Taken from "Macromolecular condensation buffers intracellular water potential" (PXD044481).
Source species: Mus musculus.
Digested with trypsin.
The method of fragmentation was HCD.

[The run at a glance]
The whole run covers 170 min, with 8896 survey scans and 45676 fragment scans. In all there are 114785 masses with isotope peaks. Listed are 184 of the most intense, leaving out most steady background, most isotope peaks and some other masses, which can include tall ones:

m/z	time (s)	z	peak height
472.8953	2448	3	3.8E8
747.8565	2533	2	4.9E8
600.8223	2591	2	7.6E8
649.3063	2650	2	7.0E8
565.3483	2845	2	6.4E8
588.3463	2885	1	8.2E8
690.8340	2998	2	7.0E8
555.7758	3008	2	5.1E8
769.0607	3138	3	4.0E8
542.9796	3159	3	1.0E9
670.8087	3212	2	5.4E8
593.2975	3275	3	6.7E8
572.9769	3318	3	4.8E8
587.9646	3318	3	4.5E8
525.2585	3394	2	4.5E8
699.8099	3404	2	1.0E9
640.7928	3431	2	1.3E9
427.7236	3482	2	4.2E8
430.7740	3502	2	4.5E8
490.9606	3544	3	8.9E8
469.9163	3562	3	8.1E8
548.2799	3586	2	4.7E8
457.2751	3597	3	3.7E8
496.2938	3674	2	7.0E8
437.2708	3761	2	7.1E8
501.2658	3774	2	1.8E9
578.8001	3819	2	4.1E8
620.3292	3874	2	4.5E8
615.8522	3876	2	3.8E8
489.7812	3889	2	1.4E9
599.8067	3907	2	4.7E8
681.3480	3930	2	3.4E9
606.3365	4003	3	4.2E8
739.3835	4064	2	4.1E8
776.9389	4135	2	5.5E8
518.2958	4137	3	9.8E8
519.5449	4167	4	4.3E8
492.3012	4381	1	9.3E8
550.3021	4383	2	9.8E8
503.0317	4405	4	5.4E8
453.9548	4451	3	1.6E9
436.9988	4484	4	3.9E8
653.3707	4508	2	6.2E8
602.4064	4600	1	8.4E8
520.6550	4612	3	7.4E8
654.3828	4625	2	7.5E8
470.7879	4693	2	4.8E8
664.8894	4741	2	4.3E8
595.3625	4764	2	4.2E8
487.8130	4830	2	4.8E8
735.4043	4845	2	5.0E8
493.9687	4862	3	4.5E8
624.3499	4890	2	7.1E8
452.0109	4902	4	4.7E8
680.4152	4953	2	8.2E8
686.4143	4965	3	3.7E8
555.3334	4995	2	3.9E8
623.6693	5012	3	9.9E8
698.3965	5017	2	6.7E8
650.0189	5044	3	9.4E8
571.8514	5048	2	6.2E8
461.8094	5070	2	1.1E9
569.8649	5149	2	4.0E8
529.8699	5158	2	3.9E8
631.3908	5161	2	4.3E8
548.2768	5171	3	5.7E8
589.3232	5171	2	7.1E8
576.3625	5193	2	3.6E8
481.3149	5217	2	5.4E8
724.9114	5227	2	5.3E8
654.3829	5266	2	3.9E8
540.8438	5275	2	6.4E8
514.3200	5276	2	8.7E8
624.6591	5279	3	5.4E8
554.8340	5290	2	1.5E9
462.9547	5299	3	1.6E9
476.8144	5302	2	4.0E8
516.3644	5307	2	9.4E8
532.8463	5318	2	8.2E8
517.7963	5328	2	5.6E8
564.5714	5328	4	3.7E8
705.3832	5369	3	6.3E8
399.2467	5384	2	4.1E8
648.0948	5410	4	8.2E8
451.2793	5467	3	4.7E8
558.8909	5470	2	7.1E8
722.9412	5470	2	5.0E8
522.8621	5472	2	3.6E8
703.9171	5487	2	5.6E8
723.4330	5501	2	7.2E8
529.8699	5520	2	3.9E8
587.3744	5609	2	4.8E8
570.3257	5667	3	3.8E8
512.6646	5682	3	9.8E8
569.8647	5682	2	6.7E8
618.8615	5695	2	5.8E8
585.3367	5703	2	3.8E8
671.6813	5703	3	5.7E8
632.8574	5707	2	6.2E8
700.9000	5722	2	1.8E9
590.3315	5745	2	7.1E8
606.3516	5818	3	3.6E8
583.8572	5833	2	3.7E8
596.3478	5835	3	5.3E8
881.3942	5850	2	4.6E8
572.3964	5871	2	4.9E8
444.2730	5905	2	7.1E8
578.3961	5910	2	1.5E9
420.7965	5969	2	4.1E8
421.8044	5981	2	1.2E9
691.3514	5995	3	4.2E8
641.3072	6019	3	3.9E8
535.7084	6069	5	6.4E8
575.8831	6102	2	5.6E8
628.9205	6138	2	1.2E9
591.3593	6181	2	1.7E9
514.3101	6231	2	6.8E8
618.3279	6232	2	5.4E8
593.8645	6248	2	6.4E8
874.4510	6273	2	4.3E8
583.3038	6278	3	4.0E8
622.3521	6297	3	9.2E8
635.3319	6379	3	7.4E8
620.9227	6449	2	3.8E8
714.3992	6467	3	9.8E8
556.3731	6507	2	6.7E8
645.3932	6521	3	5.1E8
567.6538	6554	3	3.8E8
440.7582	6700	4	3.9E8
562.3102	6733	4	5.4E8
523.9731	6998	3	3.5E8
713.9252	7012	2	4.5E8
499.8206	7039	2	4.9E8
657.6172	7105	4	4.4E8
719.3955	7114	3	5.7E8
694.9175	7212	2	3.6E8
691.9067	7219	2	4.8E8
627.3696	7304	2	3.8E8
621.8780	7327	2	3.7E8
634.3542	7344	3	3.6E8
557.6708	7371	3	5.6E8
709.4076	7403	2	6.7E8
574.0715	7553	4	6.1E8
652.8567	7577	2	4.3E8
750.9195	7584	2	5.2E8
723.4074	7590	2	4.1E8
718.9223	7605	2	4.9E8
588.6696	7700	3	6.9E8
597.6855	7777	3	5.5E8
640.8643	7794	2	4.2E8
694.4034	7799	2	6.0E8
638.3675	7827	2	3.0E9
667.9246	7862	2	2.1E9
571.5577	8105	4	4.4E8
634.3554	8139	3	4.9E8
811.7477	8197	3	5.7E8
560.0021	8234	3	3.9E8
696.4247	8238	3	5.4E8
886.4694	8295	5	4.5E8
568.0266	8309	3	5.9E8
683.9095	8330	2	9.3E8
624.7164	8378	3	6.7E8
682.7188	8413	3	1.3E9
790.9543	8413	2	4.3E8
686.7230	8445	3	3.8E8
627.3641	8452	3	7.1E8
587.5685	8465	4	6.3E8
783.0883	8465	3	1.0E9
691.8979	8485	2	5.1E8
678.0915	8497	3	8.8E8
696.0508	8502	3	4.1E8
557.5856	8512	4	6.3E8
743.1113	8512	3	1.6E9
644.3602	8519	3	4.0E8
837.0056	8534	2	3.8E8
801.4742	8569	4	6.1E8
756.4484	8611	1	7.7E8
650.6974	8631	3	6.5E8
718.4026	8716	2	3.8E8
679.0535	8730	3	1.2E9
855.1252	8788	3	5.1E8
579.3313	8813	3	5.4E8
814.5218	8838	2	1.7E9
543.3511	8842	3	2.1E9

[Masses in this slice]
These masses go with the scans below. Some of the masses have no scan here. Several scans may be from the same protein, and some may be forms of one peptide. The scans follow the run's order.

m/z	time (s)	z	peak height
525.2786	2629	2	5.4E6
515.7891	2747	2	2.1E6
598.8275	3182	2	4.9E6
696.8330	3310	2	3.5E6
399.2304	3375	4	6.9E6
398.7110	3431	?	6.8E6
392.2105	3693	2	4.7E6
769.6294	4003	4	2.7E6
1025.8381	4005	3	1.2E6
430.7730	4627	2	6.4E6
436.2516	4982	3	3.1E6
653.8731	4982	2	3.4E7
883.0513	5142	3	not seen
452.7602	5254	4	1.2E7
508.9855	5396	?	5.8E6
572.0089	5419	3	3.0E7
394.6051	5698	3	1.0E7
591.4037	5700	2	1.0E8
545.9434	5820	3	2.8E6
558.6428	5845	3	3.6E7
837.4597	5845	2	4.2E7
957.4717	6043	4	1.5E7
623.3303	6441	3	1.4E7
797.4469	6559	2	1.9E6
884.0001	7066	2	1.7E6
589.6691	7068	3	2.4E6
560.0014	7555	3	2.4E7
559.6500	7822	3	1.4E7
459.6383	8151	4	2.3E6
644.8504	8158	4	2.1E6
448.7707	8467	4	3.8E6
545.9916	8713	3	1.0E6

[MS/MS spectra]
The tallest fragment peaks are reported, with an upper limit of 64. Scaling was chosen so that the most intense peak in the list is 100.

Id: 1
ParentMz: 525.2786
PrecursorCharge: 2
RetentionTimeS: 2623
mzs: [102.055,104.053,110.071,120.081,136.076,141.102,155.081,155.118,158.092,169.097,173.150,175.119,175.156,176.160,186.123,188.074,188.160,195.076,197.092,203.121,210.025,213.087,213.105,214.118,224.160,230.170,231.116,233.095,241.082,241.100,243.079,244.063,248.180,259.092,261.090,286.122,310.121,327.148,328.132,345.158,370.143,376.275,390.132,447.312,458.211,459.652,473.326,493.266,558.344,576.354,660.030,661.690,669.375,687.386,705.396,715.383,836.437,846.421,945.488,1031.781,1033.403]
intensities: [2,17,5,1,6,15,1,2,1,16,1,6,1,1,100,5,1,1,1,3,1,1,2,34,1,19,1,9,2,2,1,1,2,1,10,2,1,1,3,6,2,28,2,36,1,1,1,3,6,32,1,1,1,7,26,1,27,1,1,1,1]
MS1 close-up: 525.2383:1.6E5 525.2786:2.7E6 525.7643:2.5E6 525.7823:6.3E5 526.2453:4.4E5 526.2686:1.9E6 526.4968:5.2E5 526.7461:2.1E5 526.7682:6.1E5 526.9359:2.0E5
Proposed peptide: NVMEEAK[TMT6plex]
Est. probability: 98%
From: Coatomer subunit beta' (Copb2, O55029)
Peak identities:
102.055  imm E
104.053  imm M
186.123  a2
197.092  b2-NH3
203.121  internal-VM-CO
214.118  b2
230.170  intact tag
231.116  internal-VM
233.095  internal-ME-CO
241.082  internal-EE-H2O
243.079  internal-ME-H2O
259.092  internal-EE
261.090  internal-ME
327.148  b3-H2O
328.132  b3-NH3
345.158  b3
376.275  y1
390.132  internal-MEE
447.312  y2
558.344  y3-H2O
576.354  y3
687.386  y4-H2O
705.396  y4
836.437  y5

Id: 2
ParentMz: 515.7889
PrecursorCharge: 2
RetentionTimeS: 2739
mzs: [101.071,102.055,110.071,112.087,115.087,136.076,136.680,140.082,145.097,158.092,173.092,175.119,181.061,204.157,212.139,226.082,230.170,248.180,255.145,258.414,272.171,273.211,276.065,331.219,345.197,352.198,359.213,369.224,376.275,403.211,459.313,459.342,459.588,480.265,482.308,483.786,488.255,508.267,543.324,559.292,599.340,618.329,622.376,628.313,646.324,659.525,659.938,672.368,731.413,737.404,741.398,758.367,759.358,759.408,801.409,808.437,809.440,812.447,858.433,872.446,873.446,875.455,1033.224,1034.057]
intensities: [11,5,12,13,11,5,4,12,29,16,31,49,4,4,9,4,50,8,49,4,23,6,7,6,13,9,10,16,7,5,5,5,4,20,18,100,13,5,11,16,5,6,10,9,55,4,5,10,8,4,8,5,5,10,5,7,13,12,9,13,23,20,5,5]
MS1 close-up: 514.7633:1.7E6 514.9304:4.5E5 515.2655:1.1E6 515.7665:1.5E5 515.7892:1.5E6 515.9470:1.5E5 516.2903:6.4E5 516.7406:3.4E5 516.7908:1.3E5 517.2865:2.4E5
Proposed peptide: [TMT6plex]-EEASIPR
Est. probability: 99%
From: Isoform 2 of Myomegalin (Pde4dip, Q80YT7-2) (or a close relative)
Peak identities:
102.055  imm E
112.087  imm R-NH3
158.092  y1-NH3
175.119  y1
230.170  intact tag
255.145  y2-NH3
272.171  y2
331.219  a1
359.213  b1
488.255  b2
543.324  y5
559.292  b3
618.329  a4
628.313  b4-H2O
646.324  b4
672.368  y6
731.413  a5
741.398  b5-H2O
759.408  b5

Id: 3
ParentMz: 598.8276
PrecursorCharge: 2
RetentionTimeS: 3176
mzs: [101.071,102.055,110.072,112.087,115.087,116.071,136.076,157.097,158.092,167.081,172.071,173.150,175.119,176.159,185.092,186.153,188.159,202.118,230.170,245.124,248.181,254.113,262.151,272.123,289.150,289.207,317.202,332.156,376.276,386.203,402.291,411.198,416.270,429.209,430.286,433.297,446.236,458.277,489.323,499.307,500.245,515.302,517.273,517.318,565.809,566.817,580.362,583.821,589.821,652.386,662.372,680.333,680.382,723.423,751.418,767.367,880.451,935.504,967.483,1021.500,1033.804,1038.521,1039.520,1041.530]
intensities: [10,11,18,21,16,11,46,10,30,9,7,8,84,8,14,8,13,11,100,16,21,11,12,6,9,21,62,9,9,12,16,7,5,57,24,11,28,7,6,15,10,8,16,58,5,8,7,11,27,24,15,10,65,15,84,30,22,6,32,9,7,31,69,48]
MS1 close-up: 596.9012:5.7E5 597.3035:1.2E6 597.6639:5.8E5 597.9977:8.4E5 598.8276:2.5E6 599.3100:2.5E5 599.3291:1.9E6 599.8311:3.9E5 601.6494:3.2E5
Proposed peptide: [TMT6plex]-SISYAPSSR
Est. probability: 99%
From: Isoform 2 of Myomegalin (Pde4dip, Q80YT7-2) (or a close relative)
Peak identities:
112.087  imm R-NH3
136.076  imm Y
157.097  internal-PS-CO
158.092  y1-NH3
167.081  internal-PS-H2O
175.119  y1
185.092  internal-PS
230.170  intact tag
245.124  y2-NH3
254.113  internal-PSS-H2O
262.151  y2
272.123  internal-PSS
289.207  a1
317.202  b1
332.156  y3-NH3
402.291  a2
429.209  y4-NH3
430.286  b2
446.236  y4
489.323  a3
499.307  b3-H2O
500.245  y5-NH3
517.273  y5
517.318  b3
589.821  parent-H2O^2
652.386  a4
662.372  b4-H2O
680.333  y6
680.382  b4
723.423  a5
751.418  b5
767.367  y7
880.451  y8
935.504  b7

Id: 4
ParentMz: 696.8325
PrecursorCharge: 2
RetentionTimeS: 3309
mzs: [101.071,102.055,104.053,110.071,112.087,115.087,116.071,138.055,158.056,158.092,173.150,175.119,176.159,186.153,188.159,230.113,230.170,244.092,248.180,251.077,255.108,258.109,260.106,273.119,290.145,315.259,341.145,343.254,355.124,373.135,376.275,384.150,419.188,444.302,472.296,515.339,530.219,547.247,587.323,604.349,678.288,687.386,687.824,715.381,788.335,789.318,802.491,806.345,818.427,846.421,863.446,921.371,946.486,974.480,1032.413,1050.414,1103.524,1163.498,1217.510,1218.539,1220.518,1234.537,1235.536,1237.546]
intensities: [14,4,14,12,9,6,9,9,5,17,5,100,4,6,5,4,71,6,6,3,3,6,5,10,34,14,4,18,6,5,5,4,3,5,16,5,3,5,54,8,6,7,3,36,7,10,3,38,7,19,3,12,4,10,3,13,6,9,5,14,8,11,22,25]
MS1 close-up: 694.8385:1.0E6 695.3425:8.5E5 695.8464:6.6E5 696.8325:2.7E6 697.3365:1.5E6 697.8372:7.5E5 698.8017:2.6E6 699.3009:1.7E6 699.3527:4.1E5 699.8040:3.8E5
Proposed peptide: [TMT6plex]-LEDQMQEDR
Est. probability: 99%
From: Caveolae-associated protein 2 (Cavin2, Q63918)
Peak identities:
101.071  imm Q
102.055  imm E
104.053  imm M
112.087  imm R-NH3
158.092  y1-NH3
175.119  y1
230.113  internal-QE-CO
230.170  intact tag
244.092  internal-DQ
258.109  internal-QE
260.106  internal-QM
273.119  y2-NH3
290.145  y2
315.259  a1
343.254  b1
355.124  internal-EDQ-H2O
373.135  internal-EDQ
419.188  y3
444.302  a2
472.296  b2
530.219  y4-NH3
547.247  y4
587.323  b3
678.288  y5
687.386  a4
687.824  parent-H2O^2
715.381  b4
788.335  y6-H2O
789.318  y6-NH3
806.345  y6
818.427  a5
846.421  b5
921.371  y7
946.486  a6
974.480  b6
1050.414  y8
1103.524  b7
1218.539  b8

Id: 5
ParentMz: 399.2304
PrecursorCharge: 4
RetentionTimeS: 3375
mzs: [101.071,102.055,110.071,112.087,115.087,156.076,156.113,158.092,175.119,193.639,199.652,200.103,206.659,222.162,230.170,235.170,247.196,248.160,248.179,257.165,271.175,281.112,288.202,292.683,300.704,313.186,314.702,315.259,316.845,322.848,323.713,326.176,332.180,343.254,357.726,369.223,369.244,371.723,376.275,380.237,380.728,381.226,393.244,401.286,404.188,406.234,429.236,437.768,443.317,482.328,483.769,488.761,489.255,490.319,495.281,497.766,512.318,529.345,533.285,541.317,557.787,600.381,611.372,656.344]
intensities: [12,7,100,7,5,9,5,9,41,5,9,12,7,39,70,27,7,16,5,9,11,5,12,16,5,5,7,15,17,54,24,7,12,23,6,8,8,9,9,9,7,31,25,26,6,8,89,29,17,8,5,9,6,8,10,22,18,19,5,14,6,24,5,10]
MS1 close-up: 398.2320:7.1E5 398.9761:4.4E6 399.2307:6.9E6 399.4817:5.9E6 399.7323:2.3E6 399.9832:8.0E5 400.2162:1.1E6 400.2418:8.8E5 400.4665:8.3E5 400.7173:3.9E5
Proposed peptide: [TMT6plex]-RLENN[Deamidated]HAQLLR
Est. probability: 85%
Runners-up: [TMT6plex]-RLEN[Deamidated]NHAQLLR (10%)
The site of the modification is ambiguous.
From: Caveolae-associated protein 2 (Cavin2, Q63918)
Peak identities (first sequence):
101.071  imm Q
102.055  imm E
110.071  imm H
112.087  imm R-NH3
158.092  y1-NH3
175.119  y1
193.639  b1^2
200.103  internal-AQ
230.170  intact tag
271.175  y2-NH3
288.202  y2
313.186  internal-AQL
314.702  b3^2
332.180  b6^3
369.223  y6^2
371.723  b4^2
401.286  y3
429.236  b5^2
482.328  b2-NH3
488.761  b6-H2O^2
489.255  b6-NH3^2
497.766  b6^2
512.318  y4-NH3
529.345  y4
533.285  b7^2
600.381  y5
611.372  b3-NH3

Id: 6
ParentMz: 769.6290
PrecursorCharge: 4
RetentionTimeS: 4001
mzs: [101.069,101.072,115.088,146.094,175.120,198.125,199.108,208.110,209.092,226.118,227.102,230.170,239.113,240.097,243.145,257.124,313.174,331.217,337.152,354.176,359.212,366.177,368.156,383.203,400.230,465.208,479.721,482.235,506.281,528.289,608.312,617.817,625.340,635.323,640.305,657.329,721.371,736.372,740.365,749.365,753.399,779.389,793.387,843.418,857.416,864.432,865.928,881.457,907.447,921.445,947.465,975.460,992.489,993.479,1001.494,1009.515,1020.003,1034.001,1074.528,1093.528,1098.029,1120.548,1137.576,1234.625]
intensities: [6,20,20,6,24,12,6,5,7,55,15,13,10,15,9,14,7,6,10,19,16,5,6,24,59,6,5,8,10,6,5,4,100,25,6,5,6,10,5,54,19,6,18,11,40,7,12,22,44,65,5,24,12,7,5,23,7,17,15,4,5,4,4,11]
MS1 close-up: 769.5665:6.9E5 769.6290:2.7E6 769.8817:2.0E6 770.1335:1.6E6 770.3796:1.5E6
Proposed peptide: [TMT6plex]-EFENPEVPREEQQPQQQQPQPQR
Est. probability: 99%
From: Double-strand-break repair protein rad21 homolog (Rad21, Q61550)
Peak identities:
175.120  y1
198.125  internal-QP-CO
199.108  internal-PE-CO
209.092  internal-PE-H2O
226.118  internal-QP
227.102  internal-PE
230.170  intact tag
257.124  internal-QQ
313.174  y5^2
331.217  a1
354.176  internal-QQP
359.212  b1
383.203  y3-NH3
400.230  y3
482.235  internal-QQPQ
506.281  b2
528.289  y4
608.312  y5-NH3
617.817  y10^2
625.340  y5
635.323  b3
640.305  internal-PREEQ
721.371  a4
736.372  y6-NH3
749.365  b4
753.399  y6
793.387  b11^2
857.416  b12^2
864.432  y7-NH3
881.457  y7
921.445  b13^2
947.465  a6
975.460  b6
992.489  y8-NH3
1001.494  y16^2
1009.515  y8
1034.001  b15^2
1074.528  b7
1098.029  b16^2
1120.548  y9-NH3
1137.576  y9
1234.625  y10

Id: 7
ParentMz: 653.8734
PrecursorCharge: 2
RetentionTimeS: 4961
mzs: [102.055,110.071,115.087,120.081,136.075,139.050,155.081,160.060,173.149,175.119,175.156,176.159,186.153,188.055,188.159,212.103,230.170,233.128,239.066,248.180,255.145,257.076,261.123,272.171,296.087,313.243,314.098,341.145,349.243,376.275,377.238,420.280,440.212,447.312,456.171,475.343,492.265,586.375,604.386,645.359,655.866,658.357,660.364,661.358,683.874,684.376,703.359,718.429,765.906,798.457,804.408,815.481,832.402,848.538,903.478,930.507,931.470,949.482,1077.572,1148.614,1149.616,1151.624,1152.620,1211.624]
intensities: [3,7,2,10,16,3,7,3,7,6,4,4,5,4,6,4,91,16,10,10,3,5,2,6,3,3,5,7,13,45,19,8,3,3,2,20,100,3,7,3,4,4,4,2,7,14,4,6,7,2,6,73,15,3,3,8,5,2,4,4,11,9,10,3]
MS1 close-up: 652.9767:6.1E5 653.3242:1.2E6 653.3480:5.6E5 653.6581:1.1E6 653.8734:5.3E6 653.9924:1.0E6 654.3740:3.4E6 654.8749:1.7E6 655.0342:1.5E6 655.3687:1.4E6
Proposed peptide: [TMT6plex]-FDPNEVK[TMT6plex]
Est. probability: 99%
From: Large ribosomal subunit protein uL11 (Rpl12, P35979)
Peak identities:
102.055  imm E
120.081  imm F
212.103  internal-PN
230.170  intact tag
341.145  internal-PNE
349.243  a1
376.275  y1
377.238  b1
440.212  internal-PNEV
456.171  internal-DPNE
475.343  y2
492.265  b2
586.375  y3-H2O
604.386  y3
645.359  parent-NH3^2
703.359  b4
718.429  y4
798.457  y5-NH3
804.408  a5
815.481  y5
832.402  b5
903.478  a6
930.507  y6
931.470  b6

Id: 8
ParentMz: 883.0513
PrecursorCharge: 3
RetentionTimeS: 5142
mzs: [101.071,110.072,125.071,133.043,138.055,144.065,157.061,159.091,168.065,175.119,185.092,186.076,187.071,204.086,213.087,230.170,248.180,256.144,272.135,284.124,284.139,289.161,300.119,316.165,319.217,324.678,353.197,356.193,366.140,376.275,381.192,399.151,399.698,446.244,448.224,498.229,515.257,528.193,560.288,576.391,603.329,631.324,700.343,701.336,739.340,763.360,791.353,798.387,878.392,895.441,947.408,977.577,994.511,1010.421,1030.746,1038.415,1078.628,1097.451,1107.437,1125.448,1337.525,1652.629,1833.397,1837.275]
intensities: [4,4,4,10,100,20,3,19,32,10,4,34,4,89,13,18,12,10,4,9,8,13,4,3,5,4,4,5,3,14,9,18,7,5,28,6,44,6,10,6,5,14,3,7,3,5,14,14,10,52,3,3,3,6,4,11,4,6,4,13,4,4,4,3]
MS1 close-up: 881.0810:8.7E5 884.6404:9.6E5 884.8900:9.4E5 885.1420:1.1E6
Proposed peptide: [TMT6plex]-SENAC[Carbamidomethyl]SC[Carbamidomethyl]SPDADEVPPWPENR with an M+1 precursor
Est. probability: 99%
From: Nuclear pore complex protein Nup153 (Nup153, E9Q3G8)
Peak identities:
133.043  imm C(cam)
159.091  imm W
175.119  y1
230.170  intact tag
272.135  y2-NH3
284.124  internal-PDA
289.161  y2
300.119  internal-SPD
381.192  internal-PPW
399.151  internal-PDAD
399.698  y6^2
446.244  b2
448.224  y7^2
498.229  y4-NH3
515.257  y4
528.193  internal-PDADE
560.288  b3
603.329  a4
631.324  b4
701.336  y5
763.360  a5
791.353  b5
798.387  y6
878.392  b6
895.441  y7
994.511  y8
1010.421  a7
1038.415  b7
1097.451  a8
1107.437  b8-H2O
1125.448  b8
1337.525  b10
1652.629  b13

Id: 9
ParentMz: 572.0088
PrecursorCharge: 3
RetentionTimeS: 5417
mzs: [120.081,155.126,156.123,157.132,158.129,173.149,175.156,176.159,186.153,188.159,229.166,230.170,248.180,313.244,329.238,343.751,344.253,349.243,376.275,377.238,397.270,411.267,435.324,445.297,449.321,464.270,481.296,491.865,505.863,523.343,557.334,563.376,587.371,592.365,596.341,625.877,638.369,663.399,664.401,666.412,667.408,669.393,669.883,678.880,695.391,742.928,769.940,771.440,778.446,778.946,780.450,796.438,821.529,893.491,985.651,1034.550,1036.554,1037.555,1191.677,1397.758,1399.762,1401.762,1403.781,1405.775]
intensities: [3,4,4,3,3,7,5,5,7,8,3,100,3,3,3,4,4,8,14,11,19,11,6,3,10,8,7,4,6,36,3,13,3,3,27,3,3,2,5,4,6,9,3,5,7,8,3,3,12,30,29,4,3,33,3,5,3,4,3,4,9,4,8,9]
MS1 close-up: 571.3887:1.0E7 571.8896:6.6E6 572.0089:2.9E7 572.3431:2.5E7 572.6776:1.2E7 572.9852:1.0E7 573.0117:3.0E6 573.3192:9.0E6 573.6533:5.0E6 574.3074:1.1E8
Proposed peptide: [TMT6plex]-FSK[TMT6plex]PTGDFK[TMT6plex]
Est. probability: 99%
From: Nuclear pore complex protein Nup153 (Nup153, E9Q3G8)
Peak identities:
120.081  imm F
230.170  intact tag
349.243  a1
376.275  y1
377.238  b1
411.267  b3^2
464.270  b2
523.343  y2
596.341  b7^2
625.877  y7^2
638.369  y3
669.393  y8^2
695.391  y4
796.438  y5
821.529  b3
893.491  y6
1191.677  b7

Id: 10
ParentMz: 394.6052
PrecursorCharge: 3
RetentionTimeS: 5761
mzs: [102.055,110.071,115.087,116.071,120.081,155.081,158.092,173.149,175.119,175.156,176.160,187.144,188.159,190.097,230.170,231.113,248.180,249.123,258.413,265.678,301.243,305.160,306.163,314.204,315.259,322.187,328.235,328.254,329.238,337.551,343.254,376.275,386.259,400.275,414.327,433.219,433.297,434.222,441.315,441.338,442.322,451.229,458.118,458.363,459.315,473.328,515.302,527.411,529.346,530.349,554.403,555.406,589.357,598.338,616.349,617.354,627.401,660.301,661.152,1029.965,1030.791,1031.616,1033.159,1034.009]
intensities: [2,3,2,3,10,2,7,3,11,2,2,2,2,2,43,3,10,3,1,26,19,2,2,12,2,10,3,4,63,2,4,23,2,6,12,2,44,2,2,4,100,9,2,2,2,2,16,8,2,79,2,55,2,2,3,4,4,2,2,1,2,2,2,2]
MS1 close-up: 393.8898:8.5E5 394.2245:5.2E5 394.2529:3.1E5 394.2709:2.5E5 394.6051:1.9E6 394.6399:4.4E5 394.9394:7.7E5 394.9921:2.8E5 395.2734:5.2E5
Proposed peptide: [TMT6plex]-VILPPGK[TMT6plex]
Est. probability: 99%
From: Elongation factor Tu, mitochondrial (Tufm, Q8BFR5)
Peak identities:
155.081  internal-PG
230.170  intact tag
265.678  y3^2
301.243  a1
314.204  y4^2
329.238  b1
376.275  y1
414.327  a2
433.297  y2
442.322  b2
527.411  a3
530.349  y3
555.406  b3
627.401  y4

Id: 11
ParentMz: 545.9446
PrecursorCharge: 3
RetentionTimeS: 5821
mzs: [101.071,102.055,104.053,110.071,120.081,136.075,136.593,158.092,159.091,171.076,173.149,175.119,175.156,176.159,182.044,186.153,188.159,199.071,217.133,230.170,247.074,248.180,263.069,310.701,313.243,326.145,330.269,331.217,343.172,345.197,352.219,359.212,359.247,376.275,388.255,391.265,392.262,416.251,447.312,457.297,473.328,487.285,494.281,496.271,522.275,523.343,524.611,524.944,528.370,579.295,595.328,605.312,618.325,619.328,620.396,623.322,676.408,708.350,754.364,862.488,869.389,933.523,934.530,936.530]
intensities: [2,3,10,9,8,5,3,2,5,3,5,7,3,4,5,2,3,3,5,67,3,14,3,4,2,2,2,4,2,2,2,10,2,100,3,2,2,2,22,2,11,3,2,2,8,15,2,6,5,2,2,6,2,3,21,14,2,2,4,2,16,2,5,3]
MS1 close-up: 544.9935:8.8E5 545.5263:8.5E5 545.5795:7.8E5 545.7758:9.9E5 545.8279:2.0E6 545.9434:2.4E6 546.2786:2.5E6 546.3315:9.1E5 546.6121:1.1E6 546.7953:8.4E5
Proposed peptide: [TMT6plex]-EYTMDM[Oxidation]PFK[TMT6plex]
Est. probability: 99%
From: Leukocyte elastase inhibitor (Serpinb9, O08797)
Peak identities:
102.055  imm E
104.053  imm M
120.081  imm F
136.075  imm Y
230.170  intact tag
247.074  internal-MD
263.069  internal-DM[Oxidation]
310.701  y3^2
331.217  a1
359.212  b1
359.247  y1-NH3
376.275  y1
494.281  a2
522.275  b2
523.343  y2
524.611  parent-CH4SO^3
595.328  a3
605.312  b3-H2O
620.396  y3
623.322  b3
754.364  b4
869.389  b5

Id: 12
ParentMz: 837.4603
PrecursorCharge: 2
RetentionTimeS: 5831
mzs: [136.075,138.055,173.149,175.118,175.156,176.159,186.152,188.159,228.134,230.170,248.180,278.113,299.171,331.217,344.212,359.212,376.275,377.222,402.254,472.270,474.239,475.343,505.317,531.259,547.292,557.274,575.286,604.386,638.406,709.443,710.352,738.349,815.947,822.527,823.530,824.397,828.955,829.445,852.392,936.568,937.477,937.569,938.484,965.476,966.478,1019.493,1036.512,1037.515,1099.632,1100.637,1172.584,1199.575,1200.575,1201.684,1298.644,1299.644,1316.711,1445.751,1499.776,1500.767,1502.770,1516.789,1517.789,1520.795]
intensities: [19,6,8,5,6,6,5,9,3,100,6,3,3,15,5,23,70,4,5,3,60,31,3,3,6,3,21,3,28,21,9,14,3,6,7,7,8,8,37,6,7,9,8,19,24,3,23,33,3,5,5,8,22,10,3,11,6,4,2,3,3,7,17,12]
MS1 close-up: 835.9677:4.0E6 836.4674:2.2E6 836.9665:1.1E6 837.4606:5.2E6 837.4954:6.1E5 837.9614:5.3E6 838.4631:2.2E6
Proposed peptide: [TMT6plex]-EDTYNLAYVK[TMT6plex]
Est. probability: 99%
From: Leukocyte elastase inhibitor (Serpinb9, O08797)
Peak identities:
136.075  imm Y
228.134  internal-NL
230.170  intact tag
278.113  internal-YN
299.171  internal-NLA
331.217  a1
359.212  b1
376.275  y1
474.239  b2
475.343  y2
547.292  a3
557.274  b3-H2O
575.286  b3
638.406  y3
709.443  y4
710.352  a4
738.349  b4
822.527  y5
824.397  a5
852.392  b5
936.568  y6
937.477  a6
965.476  b6
1019.493  b7-NH3
1036.512  b7
1099.632  y7
1199.575  b8
1298.644  b9

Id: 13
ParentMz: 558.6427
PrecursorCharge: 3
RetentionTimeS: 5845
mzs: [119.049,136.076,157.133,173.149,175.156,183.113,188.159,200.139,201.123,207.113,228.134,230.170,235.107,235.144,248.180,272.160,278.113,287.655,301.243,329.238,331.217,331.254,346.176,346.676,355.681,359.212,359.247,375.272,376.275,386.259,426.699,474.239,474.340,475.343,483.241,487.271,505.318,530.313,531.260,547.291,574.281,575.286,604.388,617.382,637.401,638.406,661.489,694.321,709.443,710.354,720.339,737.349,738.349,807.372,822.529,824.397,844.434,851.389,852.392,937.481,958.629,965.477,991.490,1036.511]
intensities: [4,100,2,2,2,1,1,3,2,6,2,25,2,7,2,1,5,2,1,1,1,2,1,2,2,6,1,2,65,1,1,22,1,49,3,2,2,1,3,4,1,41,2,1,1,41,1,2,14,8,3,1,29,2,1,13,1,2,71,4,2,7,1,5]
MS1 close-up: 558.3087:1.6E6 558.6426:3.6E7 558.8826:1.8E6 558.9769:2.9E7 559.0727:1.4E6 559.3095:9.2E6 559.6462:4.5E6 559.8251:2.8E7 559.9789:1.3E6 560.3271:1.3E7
Same neutral mass as scan 12, in a different charge state and at about the same time. Recurring here: that scan's b5, b6, b7, y1, y2, y3, y4 and y5.
Proposed peptide: [TMT6plex]-EDTYNLAYVK[TMT6plex]
Est. probability: 99%
From: Leukocyte elastase inhibitor (Serpinb9, O08797)
Peak identities:
136.076  imm Y
200.139  internal-NL-CO
207.113  internal-AY-CO
228.134  internal-NL
230.170  intact tag
235.107  internal-AY
278.113  internal-YN
331.217  a1
359.212  b1
359.247  y1-NH3
376.275  y1
474.239  b2
475.343  y2
547.291  a3
575.286  b3
638.406  y3
709.443  y4
710.354  a4
720.339  b4-H2O
738.349  b4
822.529  y5
824.397  a5
852.392  b5
937.481  a6
965.477  b6
1036.511  b7

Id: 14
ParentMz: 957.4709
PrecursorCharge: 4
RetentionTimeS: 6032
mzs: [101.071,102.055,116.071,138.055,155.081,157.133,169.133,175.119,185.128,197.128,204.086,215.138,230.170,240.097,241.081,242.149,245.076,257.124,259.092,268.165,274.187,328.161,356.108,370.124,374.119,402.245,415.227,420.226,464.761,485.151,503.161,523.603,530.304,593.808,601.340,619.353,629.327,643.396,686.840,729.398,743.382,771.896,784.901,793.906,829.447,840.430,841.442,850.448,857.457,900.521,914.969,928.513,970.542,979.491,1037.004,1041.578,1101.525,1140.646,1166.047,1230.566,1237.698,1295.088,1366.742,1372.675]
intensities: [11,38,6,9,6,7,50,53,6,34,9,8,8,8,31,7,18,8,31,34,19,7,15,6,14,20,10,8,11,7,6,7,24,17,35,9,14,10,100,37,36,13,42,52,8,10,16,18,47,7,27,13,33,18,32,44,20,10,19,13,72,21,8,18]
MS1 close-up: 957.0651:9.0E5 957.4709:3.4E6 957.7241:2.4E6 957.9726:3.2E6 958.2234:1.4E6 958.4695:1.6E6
Proposed peptide: [TMT6plex]-RGNNSAVGSNADLTIEEDEEEEPVALQQAQQVR with an M+1 precursor
Est. probability: 99%
From: Caveolae-associated protein 2 (Cavin2, Q63918)
Peak identities:
101.071  imm Q
102.055  imm E
157.133  internal-AL-CO
169.133  internal-PV-CO
175.119  y1
185.128  internal-AL
197.128  internal-PV
215.138  internal-LT
230.170  intact tag
241.081  internal-EE-H2O
242.149  internal-LQ
245.076  internal-ED
257.124  internal-QQ
259.092  internal-EE
268.165  internal-PVA
274.187  y2
328.161  internal-QQA
356.108  internal-EED-H2O
374.119  internal-EED
402.245  y3
415.227  b6^2
464.761  b7^2
503.161  internal-EEDE
530.304  y4
593.808  b10^2
601.340  y5
619.353  y11^2
629.327  b11^2
686.840  b12^2
729.398  y6
743.382  b13^2
784.901  b14-H2O^2
793.906  b14^2
829.447  b6
840.430  y7-NH3
841.442  b15-H2O^2
850.448  b15^2
857.457  y7
900.521  a7
914.969  b16^2
928.513  b7
970.542  y8
979.491  b17^2
1037.004  b18^2
1041.578  y9
1101.525  b19^2
1140.646  y10
1166.047  b20^2
1230.566  b21^2
1237.698  y11
1295.088  b22^2
1366.742  y12
1372.675  b12

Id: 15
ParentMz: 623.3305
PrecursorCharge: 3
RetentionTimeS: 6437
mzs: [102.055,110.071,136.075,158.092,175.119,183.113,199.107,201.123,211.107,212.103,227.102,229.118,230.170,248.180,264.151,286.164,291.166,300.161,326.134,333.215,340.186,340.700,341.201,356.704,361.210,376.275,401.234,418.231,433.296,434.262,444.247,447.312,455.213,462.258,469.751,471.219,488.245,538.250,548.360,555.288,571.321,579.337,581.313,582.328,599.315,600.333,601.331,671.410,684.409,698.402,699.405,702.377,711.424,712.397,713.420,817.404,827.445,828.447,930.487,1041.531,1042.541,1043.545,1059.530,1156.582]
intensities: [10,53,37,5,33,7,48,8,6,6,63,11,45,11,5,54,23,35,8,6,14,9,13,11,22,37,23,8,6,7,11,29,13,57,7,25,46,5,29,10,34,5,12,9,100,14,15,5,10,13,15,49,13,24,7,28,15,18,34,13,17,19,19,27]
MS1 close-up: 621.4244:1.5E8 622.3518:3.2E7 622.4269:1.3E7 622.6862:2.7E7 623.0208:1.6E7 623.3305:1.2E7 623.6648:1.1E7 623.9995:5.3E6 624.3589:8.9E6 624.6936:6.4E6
Proposed peptide: [TMT6plex]-MTHLPELDTLPSER
Est. probability: 99%
From: SEC24 homolog B, COPII coat complex component (Sec24b, Q80ZX0)
Peak identities:
102.055  imm E
110.071  imm H
158.092  y1-NH3
175.119  y1
199.107  internal-PE-CO
201.123  internal-LD-CO
227.102  internal-PE
229.118  internal-LD
230.170  intact tag
300.161  b3^2
333.215  a1
340.186  internal-LPE
356.704  b4^2
361.210  b1
434.262  a2
444.247  b2-H2O
455.213  internal-PELD
462.258  b2
469.751  b6^2
471.219  y4-NH3
488.245  y4
571.321  a3
599.315  b3
601.331  y5
684.409  a4
702.377  y6
712.397  b4
817.404  y7
930.487  y8
1059.530  y9
1156.582  y10
Probable co-eluting peptide: [TMT6plex]-GNPTVEVDLYTAK[TMT6plex]/3 at m/z 622.35, with y1 376.275, b2 401.234, y2 447.312, y3 548.360, b5 698.402, y4 711.424, b6 827.445

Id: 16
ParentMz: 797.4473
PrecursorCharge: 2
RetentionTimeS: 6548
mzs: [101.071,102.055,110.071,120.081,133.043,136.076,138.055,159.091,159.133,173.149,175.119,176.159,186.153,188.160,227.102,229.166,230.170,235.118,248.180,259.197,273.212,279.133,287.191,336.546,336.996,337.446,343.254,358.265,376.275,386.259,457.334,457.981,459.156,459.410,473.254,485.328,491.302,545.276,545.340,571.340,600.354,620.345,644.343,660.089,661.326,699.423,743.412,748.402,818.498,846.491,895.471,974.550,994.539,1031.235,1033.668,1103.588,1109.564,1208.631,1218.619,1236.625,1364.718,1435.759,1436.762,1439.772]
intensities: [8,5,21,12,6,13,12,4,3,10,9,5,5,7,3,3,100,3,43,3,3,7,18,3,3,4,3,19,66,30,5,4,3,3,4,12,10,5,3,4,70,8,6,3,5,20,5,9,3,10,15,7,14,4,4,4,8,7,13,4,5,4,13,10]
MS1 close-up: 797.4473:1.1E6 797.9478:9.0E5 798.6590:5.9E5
Proposed peptide: [TMT6plex]-GVVDVFQEDK[TMT6plex]
Est. probability: 99%
From: Leukocyte elastase inhibitor (Serpinb9, O08797)
Peak identities:
101.071  imm Q
102.055  imm E
120.081  imm F
230.170  intact tag
259.197  a1
287.191  b1
358.265  a2
376.275  y1
386.259  b2
457.334  a3
485.328  b3
491.302  y2
600.354  b4
620.345  y3
699.423  b5
748.402  y4
818.498  a6
846.491  b6
895.471  y5
974.550  b7
994.539  y6
1103.588  b8
1109.564  y7
1208.631  y8
1218.619  b9

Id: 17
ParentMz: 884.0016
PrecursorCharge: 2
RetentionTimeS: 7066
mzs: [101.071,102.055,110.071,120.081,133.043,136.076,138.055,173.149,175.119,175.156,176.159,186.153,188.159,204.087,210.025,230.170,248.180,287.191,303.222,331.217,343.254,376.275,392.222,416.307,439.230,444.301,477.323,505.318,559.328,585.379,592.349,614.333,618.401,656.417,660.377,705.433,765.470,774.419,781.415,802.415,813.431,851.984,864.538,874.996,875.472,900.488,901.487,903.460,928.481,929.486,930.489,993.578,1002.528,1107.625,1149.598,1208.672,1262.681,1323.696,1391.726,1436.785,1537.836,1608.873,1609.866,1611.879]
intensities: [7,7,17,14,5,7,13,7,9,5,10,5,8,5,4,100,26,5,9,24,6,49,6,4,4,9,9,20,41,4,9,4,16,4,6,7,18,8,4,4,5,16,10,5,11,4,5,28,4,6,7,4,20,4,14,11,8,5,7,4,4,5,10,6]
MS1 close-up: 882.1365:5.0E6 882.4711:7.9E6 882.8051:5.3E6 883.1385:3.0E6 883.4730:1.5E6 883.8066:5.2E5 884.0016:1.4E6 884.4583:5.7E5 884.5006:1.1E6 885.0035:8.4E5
Proposed peptide: [TMT6plex]-TLDTNEVFLEK[TMT6plex]
Est. probability: 99%
From: Isoform 2 of Myomegalin (Pde4dip, Q80YT7-2) (or a close relative)
Peak identities:
102.055  imm E
120.081  imm F
230.170  intact tag
303.222  a1
331.217  b1
376.275  y1
416.307  a2
444.301  b2
505.318  y2
559.328  b3
618.401  y3
660.377  b4
765.470  y4
774.419  b5
864.538  y5
874.996  parent-H2O^2
903.460  b6
993.578  y6
1002.528  b7
1107.625  y7
1149.598  b8
1208.672  y8
1262.681  b9
1323.696  y9
1391.726  b10
1436.785  y10

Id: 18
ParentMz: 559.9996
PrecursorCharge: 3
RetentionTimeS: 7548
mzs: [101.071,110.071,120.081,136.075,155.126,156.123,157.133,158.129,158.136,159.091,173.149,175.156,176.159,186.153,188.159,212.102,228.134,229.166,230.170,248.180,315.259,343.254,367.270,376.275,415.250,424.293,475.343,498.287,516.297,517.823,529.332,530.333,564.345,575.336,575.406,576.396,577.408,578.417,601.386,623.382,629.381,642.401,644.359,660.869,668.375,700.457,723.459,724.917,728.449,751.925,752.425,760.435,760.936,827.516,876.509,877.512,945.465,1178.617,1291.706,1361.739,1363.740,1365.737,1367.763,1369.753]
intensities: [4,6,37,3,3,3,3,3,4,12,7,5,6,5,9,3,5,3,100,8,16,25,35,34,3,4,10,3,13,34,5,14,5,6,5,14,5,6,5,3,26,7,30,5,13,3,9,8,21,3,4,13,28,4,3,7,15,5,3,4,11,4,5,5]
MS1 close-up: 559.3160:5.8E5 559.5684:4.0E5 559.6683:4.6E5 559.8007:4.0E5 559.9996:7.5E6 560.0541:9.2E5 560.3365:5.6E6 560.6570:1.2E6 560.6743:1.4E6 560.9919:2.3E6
Proposed peptide: [TMT6plex]-LWDWDK[TMT6plex]K[TMT6plex]
Est. probability: 98%
From: Coatomer subunit beta' (Copb2, O55029)
Peak identities:
159.091  imm W
230.170  intact tag
315.259  a1
343.254  b1
367.270  y2^2
376.275  y1
517.823  y4^2
529.332  b2
575.336  y5^2
644.359  b3
668.375  y6^2
945.465  b5

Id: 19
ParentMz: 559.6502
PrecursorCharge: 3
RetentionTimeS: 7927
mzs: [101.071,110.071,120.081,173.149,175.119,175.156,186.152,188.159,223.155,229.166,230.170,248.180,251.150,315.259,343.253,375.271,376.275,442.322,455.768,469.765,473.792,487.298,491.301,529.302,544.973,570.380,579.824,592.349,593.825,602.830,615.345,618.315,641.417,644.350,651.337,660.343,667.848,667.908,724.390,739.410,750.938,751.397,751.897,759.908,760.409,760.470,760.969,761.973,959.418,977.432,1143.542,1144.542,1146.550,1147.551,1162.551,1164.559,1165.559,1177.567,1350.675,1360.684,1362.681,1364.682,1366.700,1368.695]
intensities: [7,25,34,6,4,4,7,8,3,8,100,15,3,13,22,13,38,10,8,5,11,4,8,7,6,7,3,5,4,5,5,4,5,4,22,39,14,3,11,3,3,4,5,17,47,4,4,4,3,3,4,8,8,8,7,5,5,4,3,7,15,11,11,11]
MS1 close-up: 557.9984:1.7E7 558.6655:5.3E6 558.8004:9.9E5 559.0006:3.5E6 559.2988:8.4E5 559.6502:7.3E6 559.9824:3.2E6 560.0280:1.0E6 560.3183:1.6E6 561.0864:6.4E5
Proposed peptide: no reliable match

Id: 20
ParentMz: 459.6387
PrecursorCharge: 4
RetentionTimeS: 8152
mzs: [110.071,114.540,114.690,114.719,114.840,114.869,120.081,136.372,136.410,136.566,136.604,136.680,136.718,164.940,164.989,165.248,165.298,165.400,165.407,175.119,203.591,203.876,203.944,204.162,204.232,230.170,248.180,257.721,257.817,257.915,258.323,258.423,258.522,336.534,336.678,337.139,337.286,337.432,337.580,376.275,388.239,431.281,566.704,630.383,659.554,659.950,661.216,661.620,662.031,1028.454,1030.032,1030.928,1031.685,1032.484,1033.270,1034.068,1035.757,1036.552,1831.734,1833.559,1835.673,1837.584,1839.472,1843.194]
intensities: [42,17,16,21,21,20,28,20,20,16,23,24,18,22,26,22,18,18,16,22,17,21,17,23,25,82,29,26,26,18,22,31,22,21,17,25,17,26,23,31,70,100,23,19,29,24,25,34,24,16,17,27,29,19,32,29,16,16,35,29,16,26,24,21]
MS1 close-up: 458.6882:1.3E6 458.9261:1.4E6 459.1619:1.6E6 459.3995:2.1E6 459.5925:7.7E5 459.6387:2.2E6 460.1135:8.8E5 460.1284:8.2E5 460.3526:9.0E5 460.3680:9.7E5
Proposed peptide: none found

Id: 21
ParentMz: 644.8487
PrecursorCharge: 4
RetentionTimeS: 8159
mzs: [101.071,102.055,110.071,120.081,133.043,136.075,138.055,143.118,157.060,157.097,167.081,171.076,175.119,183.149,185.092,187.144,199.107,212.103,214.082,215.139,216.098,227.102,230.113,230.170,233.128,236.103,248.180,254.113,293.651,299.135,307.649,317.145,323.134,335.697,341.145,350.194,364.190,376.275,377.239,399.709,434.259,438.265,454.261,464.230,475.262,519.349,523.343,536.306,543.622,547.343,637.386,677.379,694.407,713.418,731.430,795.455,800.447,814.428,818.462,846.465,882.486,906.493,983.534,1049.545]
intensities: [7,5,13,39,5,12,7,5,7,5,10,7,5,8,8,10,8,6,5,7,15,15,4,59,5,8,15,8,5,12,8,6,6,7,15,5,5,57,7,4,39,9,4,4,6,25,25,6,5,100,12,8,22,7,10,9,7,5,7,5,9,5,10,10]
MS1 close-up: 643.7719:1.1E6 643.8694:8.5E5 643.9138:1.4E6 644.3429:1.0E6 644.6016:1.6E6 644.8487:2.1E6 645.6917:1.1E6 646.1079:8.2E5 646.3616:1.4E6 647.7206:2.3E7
Proposed peptide: [TMT6plex]-FGIPSSSSGLSQTLTSTGNFK[TMT6plex] with an M+2 precursor
Est. probability: 70%
Runners-up: [TMT6plex]-FGIPSSSSGLSQ[Deamidated]TLTSTGNFK[TMT6plex] with an M+1 precursor (30%)
The extra dalton could be deamidation or an isotope peak.
From: Nuclear pore complex protein Nup153 (Nup153, E9Q3G8)
Peak identities (first sequence):
101.071  imm Q
120.081  imm F
157.097  internal-PS-CO
167.081  internal-PS-H2O
185.092  internal-PS
187.144  internal-TL-CO
212.103  internal-QT-H2O
215.139  internal-TL
216.098  internal-SQ
230.113  internal-QT
230.170  intact tag
299.135  internal-SQT-H2O
317.145  internal-SQT
376.275  y1
377.239  b1
434.259  b2
519.349  a3
523.343  y2
547.343  b3
637.386  y3
677.379  y4-NH3
694.407  y4
713.418  b5-H2O
731.430  b5
795.455  y5
800.447  b6-H2O
818.462  b6
882.486  y6
983.534  y7
1049.545  b9

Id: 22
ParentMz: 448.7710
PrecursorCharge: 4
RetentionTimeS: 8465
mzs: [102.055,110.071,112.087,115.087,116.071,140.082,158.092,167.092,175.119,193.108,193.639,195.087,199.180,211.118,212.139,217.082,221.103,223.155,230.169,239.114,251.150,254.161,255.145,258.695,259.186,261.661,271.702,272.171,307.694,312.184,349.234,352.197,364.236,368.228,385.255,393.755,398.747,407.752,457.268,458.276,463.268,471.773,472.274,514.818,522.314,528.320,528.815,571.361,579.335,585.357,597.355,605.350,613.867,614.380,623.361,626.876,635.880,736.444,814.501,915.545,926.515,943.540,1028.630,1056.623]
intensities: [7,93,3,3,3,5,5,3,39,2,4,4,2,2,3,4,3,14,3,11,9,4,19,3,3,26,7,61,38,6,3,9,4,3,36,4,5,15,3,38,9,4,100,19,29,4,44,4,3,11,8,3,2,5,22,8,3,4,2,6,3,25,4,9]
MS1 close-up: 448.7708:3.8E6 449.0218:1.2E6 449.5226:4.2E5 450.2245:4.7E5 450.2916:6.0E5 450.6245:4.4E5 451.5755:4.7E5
Proposed peptide: [TMT6plex]-RLDLSELLTHIPR
Est. probability: 99%
From: Hdc homolog, cell cycle regulator (Heca, Q3V1N5)
Peak identities:
102.055  imm E
110.071  imm H
112.087  imm R-NH3
158.092  y1-NH3
175.119  y1
193.639  b1^2
211.118  internal-TH-CO
217.082  internal-SE
221.103  internal-TH-H2O
223.155  internal-HI-CO
230.169  intact tag
239.114  internal-TH
251.150  internal-HI
254.161  y2-H2O
255.145  y2-NH3
261.661  y4^2
272.171  y2
307.694  b3^2
312.184  y5^2
352.197  internal-LTH
364.236  b4^2
368.228  y3-NH3
385.255  y3
398.747  b5-H2O^2
407.752  b5^2
457.268  internal-ELLT
463.268  b6-H2O^2
472.274  b6^2
522.314  y4
528.815  b7^2
585.357  b8^2
597.355  b3-NH3
605.350  y5-H2O
614.380  b3
623.361  y5
626.876  b9-H2O^2
635.880  b9^2
736.444  y6
814.501  b5
915.545  a6
926.515  b6-NH3
943.540  b6
1028.630  a7
1056.623  b7

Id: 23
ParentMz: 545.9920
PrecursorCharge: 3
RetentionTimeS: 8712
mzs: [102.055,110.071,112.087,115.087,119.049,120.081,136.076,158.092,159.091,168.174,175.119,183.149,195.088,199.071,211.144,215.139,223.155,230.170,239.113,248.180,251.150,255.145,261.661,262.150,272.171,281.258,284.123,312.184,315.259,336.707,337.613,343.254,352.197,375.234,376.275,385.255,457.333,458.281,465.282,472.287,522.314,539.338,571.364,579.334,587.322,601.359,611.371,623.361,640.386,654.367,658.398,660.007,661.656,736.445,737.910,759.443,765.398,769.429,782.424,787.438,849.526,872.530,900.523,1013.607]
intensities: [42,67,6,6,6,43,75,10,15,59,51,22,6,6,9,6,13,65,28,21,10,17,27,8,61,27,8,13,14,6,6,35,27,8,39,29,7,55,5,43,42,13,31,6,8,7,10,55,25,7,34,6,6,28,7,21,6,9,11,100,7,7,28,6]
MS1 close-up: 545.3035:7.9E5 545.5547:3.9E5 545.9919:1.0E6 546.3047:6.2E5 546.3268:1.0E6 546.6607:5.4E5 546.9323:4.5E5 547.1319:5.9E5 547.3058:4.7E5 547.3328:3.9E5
Against scan 22, the neutral mass is about 156.10 Da lighter. Shared peaks include scan 22's y1, y2, y3, y4, y4^2, y5, y5^2 and y6. Moved by the same mass: that scan's b3 to 458.281 (b2 here), b5 to 658.398 (b4 here), b6 to 787.438 (b5 here), b7 to 900.523 (b6 here).
Proposed peptide: [TMT6plex]-LDLSELLTHIPR
Est. probability: 99%
From: Hdc homolog, cell cycle regulator (Heca, Q3V1N5)
Peak identities:
102.055  imm E
110.071  imm H
112.087  imm R-NH3
158.092  y1-NH3
175.119  y1
183.149  internal-IP-CO
211.144  internal-IP
215.139  internal-LT
223.155  internal-HI-CO
230.170  intact tag
239.113  internal-TH
251.150  internal-HI
255.145  y2-NH3
261.661  y4^2
272.171  y2
312.184  y5^2
315.259  a1
343.254  b1
352.197  internal-LTH
385.255  y3
458.281  b2
465.282  internal-LLTH
522.314  y4
571.364  b3
623.361  y5
640.386  b4-H2O
658.398  b4
736.445  y6
759.443  a5
769.429  b5-H2O
787.438  b5
849.526  y7
872.530  a6
900.523  b6
1013.607  b7

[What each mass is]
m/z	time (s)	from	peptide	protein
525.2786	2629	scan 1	NVMEEAK[TMT6plex]	Copb2
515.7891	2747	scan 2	[TMT6plex]-EEASIPR	Pde4dip (or a close relative)
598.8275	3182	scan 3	[TMT6plex]-SISYAPSSR	Pde4dip (or a close relative)
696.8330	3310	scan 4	[TMT6plex]-LEDQMQEDR	Cavin2
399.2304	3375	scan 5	[TMT6plex]-RLENN[Deamidated]HAQLLR (site uncertain)	Cavin2
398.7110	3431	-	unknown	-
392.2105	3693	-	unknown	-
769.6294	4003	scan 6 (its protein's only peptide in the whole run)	[TMT6plex]-EFENPEVPREEQQPQQQQPQPQR	Rad21 (rests on one peptide)
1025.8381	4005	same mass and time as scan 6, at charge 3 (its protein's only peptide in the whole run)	[TMT6plex]-EFENPEVPREEQQPQQQQPQPQR	Rad21 (rests on one peptide)
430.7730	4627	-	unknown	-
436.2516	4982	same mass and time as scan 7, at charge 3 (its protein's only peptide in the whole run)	[TMT6plex]-FDPNEVK[TMT6plex]	Rpl12 (rests on one peptide)
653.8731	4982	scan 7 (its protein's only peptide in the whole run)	[TMT6plex]-FDPNEVK[TMT6plex]	Rpl12 (rests on one peptide)
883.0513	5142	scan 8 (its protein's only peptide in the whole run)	[TMT6plex]-SENAC[Carbamidomethyl]SC[Carbamidomethyl]SPDADEVPPWPENR with an M+1 precursor	Nup153 (rests on one peptide)
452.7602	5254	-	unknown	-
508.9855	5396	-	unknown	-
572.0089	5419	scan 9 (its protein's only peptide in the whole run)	[TMT6plex]-FSK[TMT6plex]PTGDFK[TMT6plex]	Nup153 (rests on one peptide)
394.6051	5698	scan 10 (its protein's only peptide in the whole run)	[TMT6plex]-VILPPGK[TMT6plex]	Tufm (rests on one peptide)
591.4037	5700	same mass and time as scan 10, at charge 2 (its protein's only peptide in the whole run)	[TMT6plex]-VILPPGK[TMT6plex]	Tufm (rests on one peptide)
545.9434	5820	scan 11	[TMT6plex]-EYTMDM[Oxidation]PFK[TMT6plex]	Serpinb9
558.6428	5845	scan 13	[TMT6plex]-EDTYNLAYVK[TMT6plex]	Serpinb9
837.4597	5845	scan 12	[TMT6plex]-EDTYNLAYVK[TMT6plex]	Serpinb9
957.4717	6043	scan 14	[TMT6plex]-RGNNSAVGSNADLTIEEDEEEEPVALQQAQQVR with an M+1 precursor	Cavin2
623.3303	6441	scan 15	[TMT6plex]-MTHLPELDTLPSER	Sec24b
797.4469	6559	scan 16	[TMT6plex]-GVVDVFQEDK[TMT6plex]	Serpinb9
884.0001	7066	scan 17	[TMT6plex]-TLDTNEVFLEK[TMT6plex]	Pde4dip (or a close relative)
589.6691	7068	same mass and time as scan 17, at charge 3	[TMT6plex]-TLDTNEVFLEK[TMT6plex]	Pde4dip (or a close relative)
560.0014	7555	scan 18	[TMT6plex]-LWDWDK[TMT6plex]K[TMT6plex]	Copb2
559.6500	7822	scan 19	unknown	-
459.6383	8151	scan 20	unknown	-
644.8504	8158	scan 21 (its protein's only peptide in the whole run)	[TMT6plex]-FGIPSSSSGLSQTLTSTGNFK[TMT6plex] with an M+2 precursor (uncertain)	Nup153 (rests on one peptide)
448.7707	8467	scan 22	[TMT6plex]-RLDLSELLTHIPR	Heca
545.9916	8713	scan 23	[TMT6plex]-LDLSELLTHIPR	Heca

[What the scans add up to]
- Scans 1 and 18: 2 peptides of Coatomer subunit beta' (Copb2, O55029). These scans cover residues 125-131 and 834-840 of its 905 residues.
- Scans 2, 3 and 17: 3 peptides of Isoform 2 of Myomegalin (Pde4dip, Q80YT7-2). These scans cover residues 193-201, 629-639 and 898-904 of its 1118 residues. Each could also come from a close relative.
- Scans 4, 5 and 14: 3 peptides of Caveolae-associated protein 2 (Cavin2, Q63918). These scans cover residues 141-151, 315-323 and 355-387 of its 418 residues.
- Scans 8, 9 and 21: 3 peptides of Nuclear pore complex protein Nup153 (Nup153, E9Q3G8). These scans cover residues 63-83, 894-914 and 941-949 of its 1462 residues.
- Scans 11, 12, 13 and 16: 3 peptides of Leukocyte elastase inhibitor (Serpinb9, O08797). These scans cover residues 178-186, 201-210 and 288-297 of its 374 residues.
- Scans 22 and 23: 2 peptides of Hdc homolog, cell cycle regulator (Heca, Q3V1N5). These scans cover residues 347-359 of its 544 residues.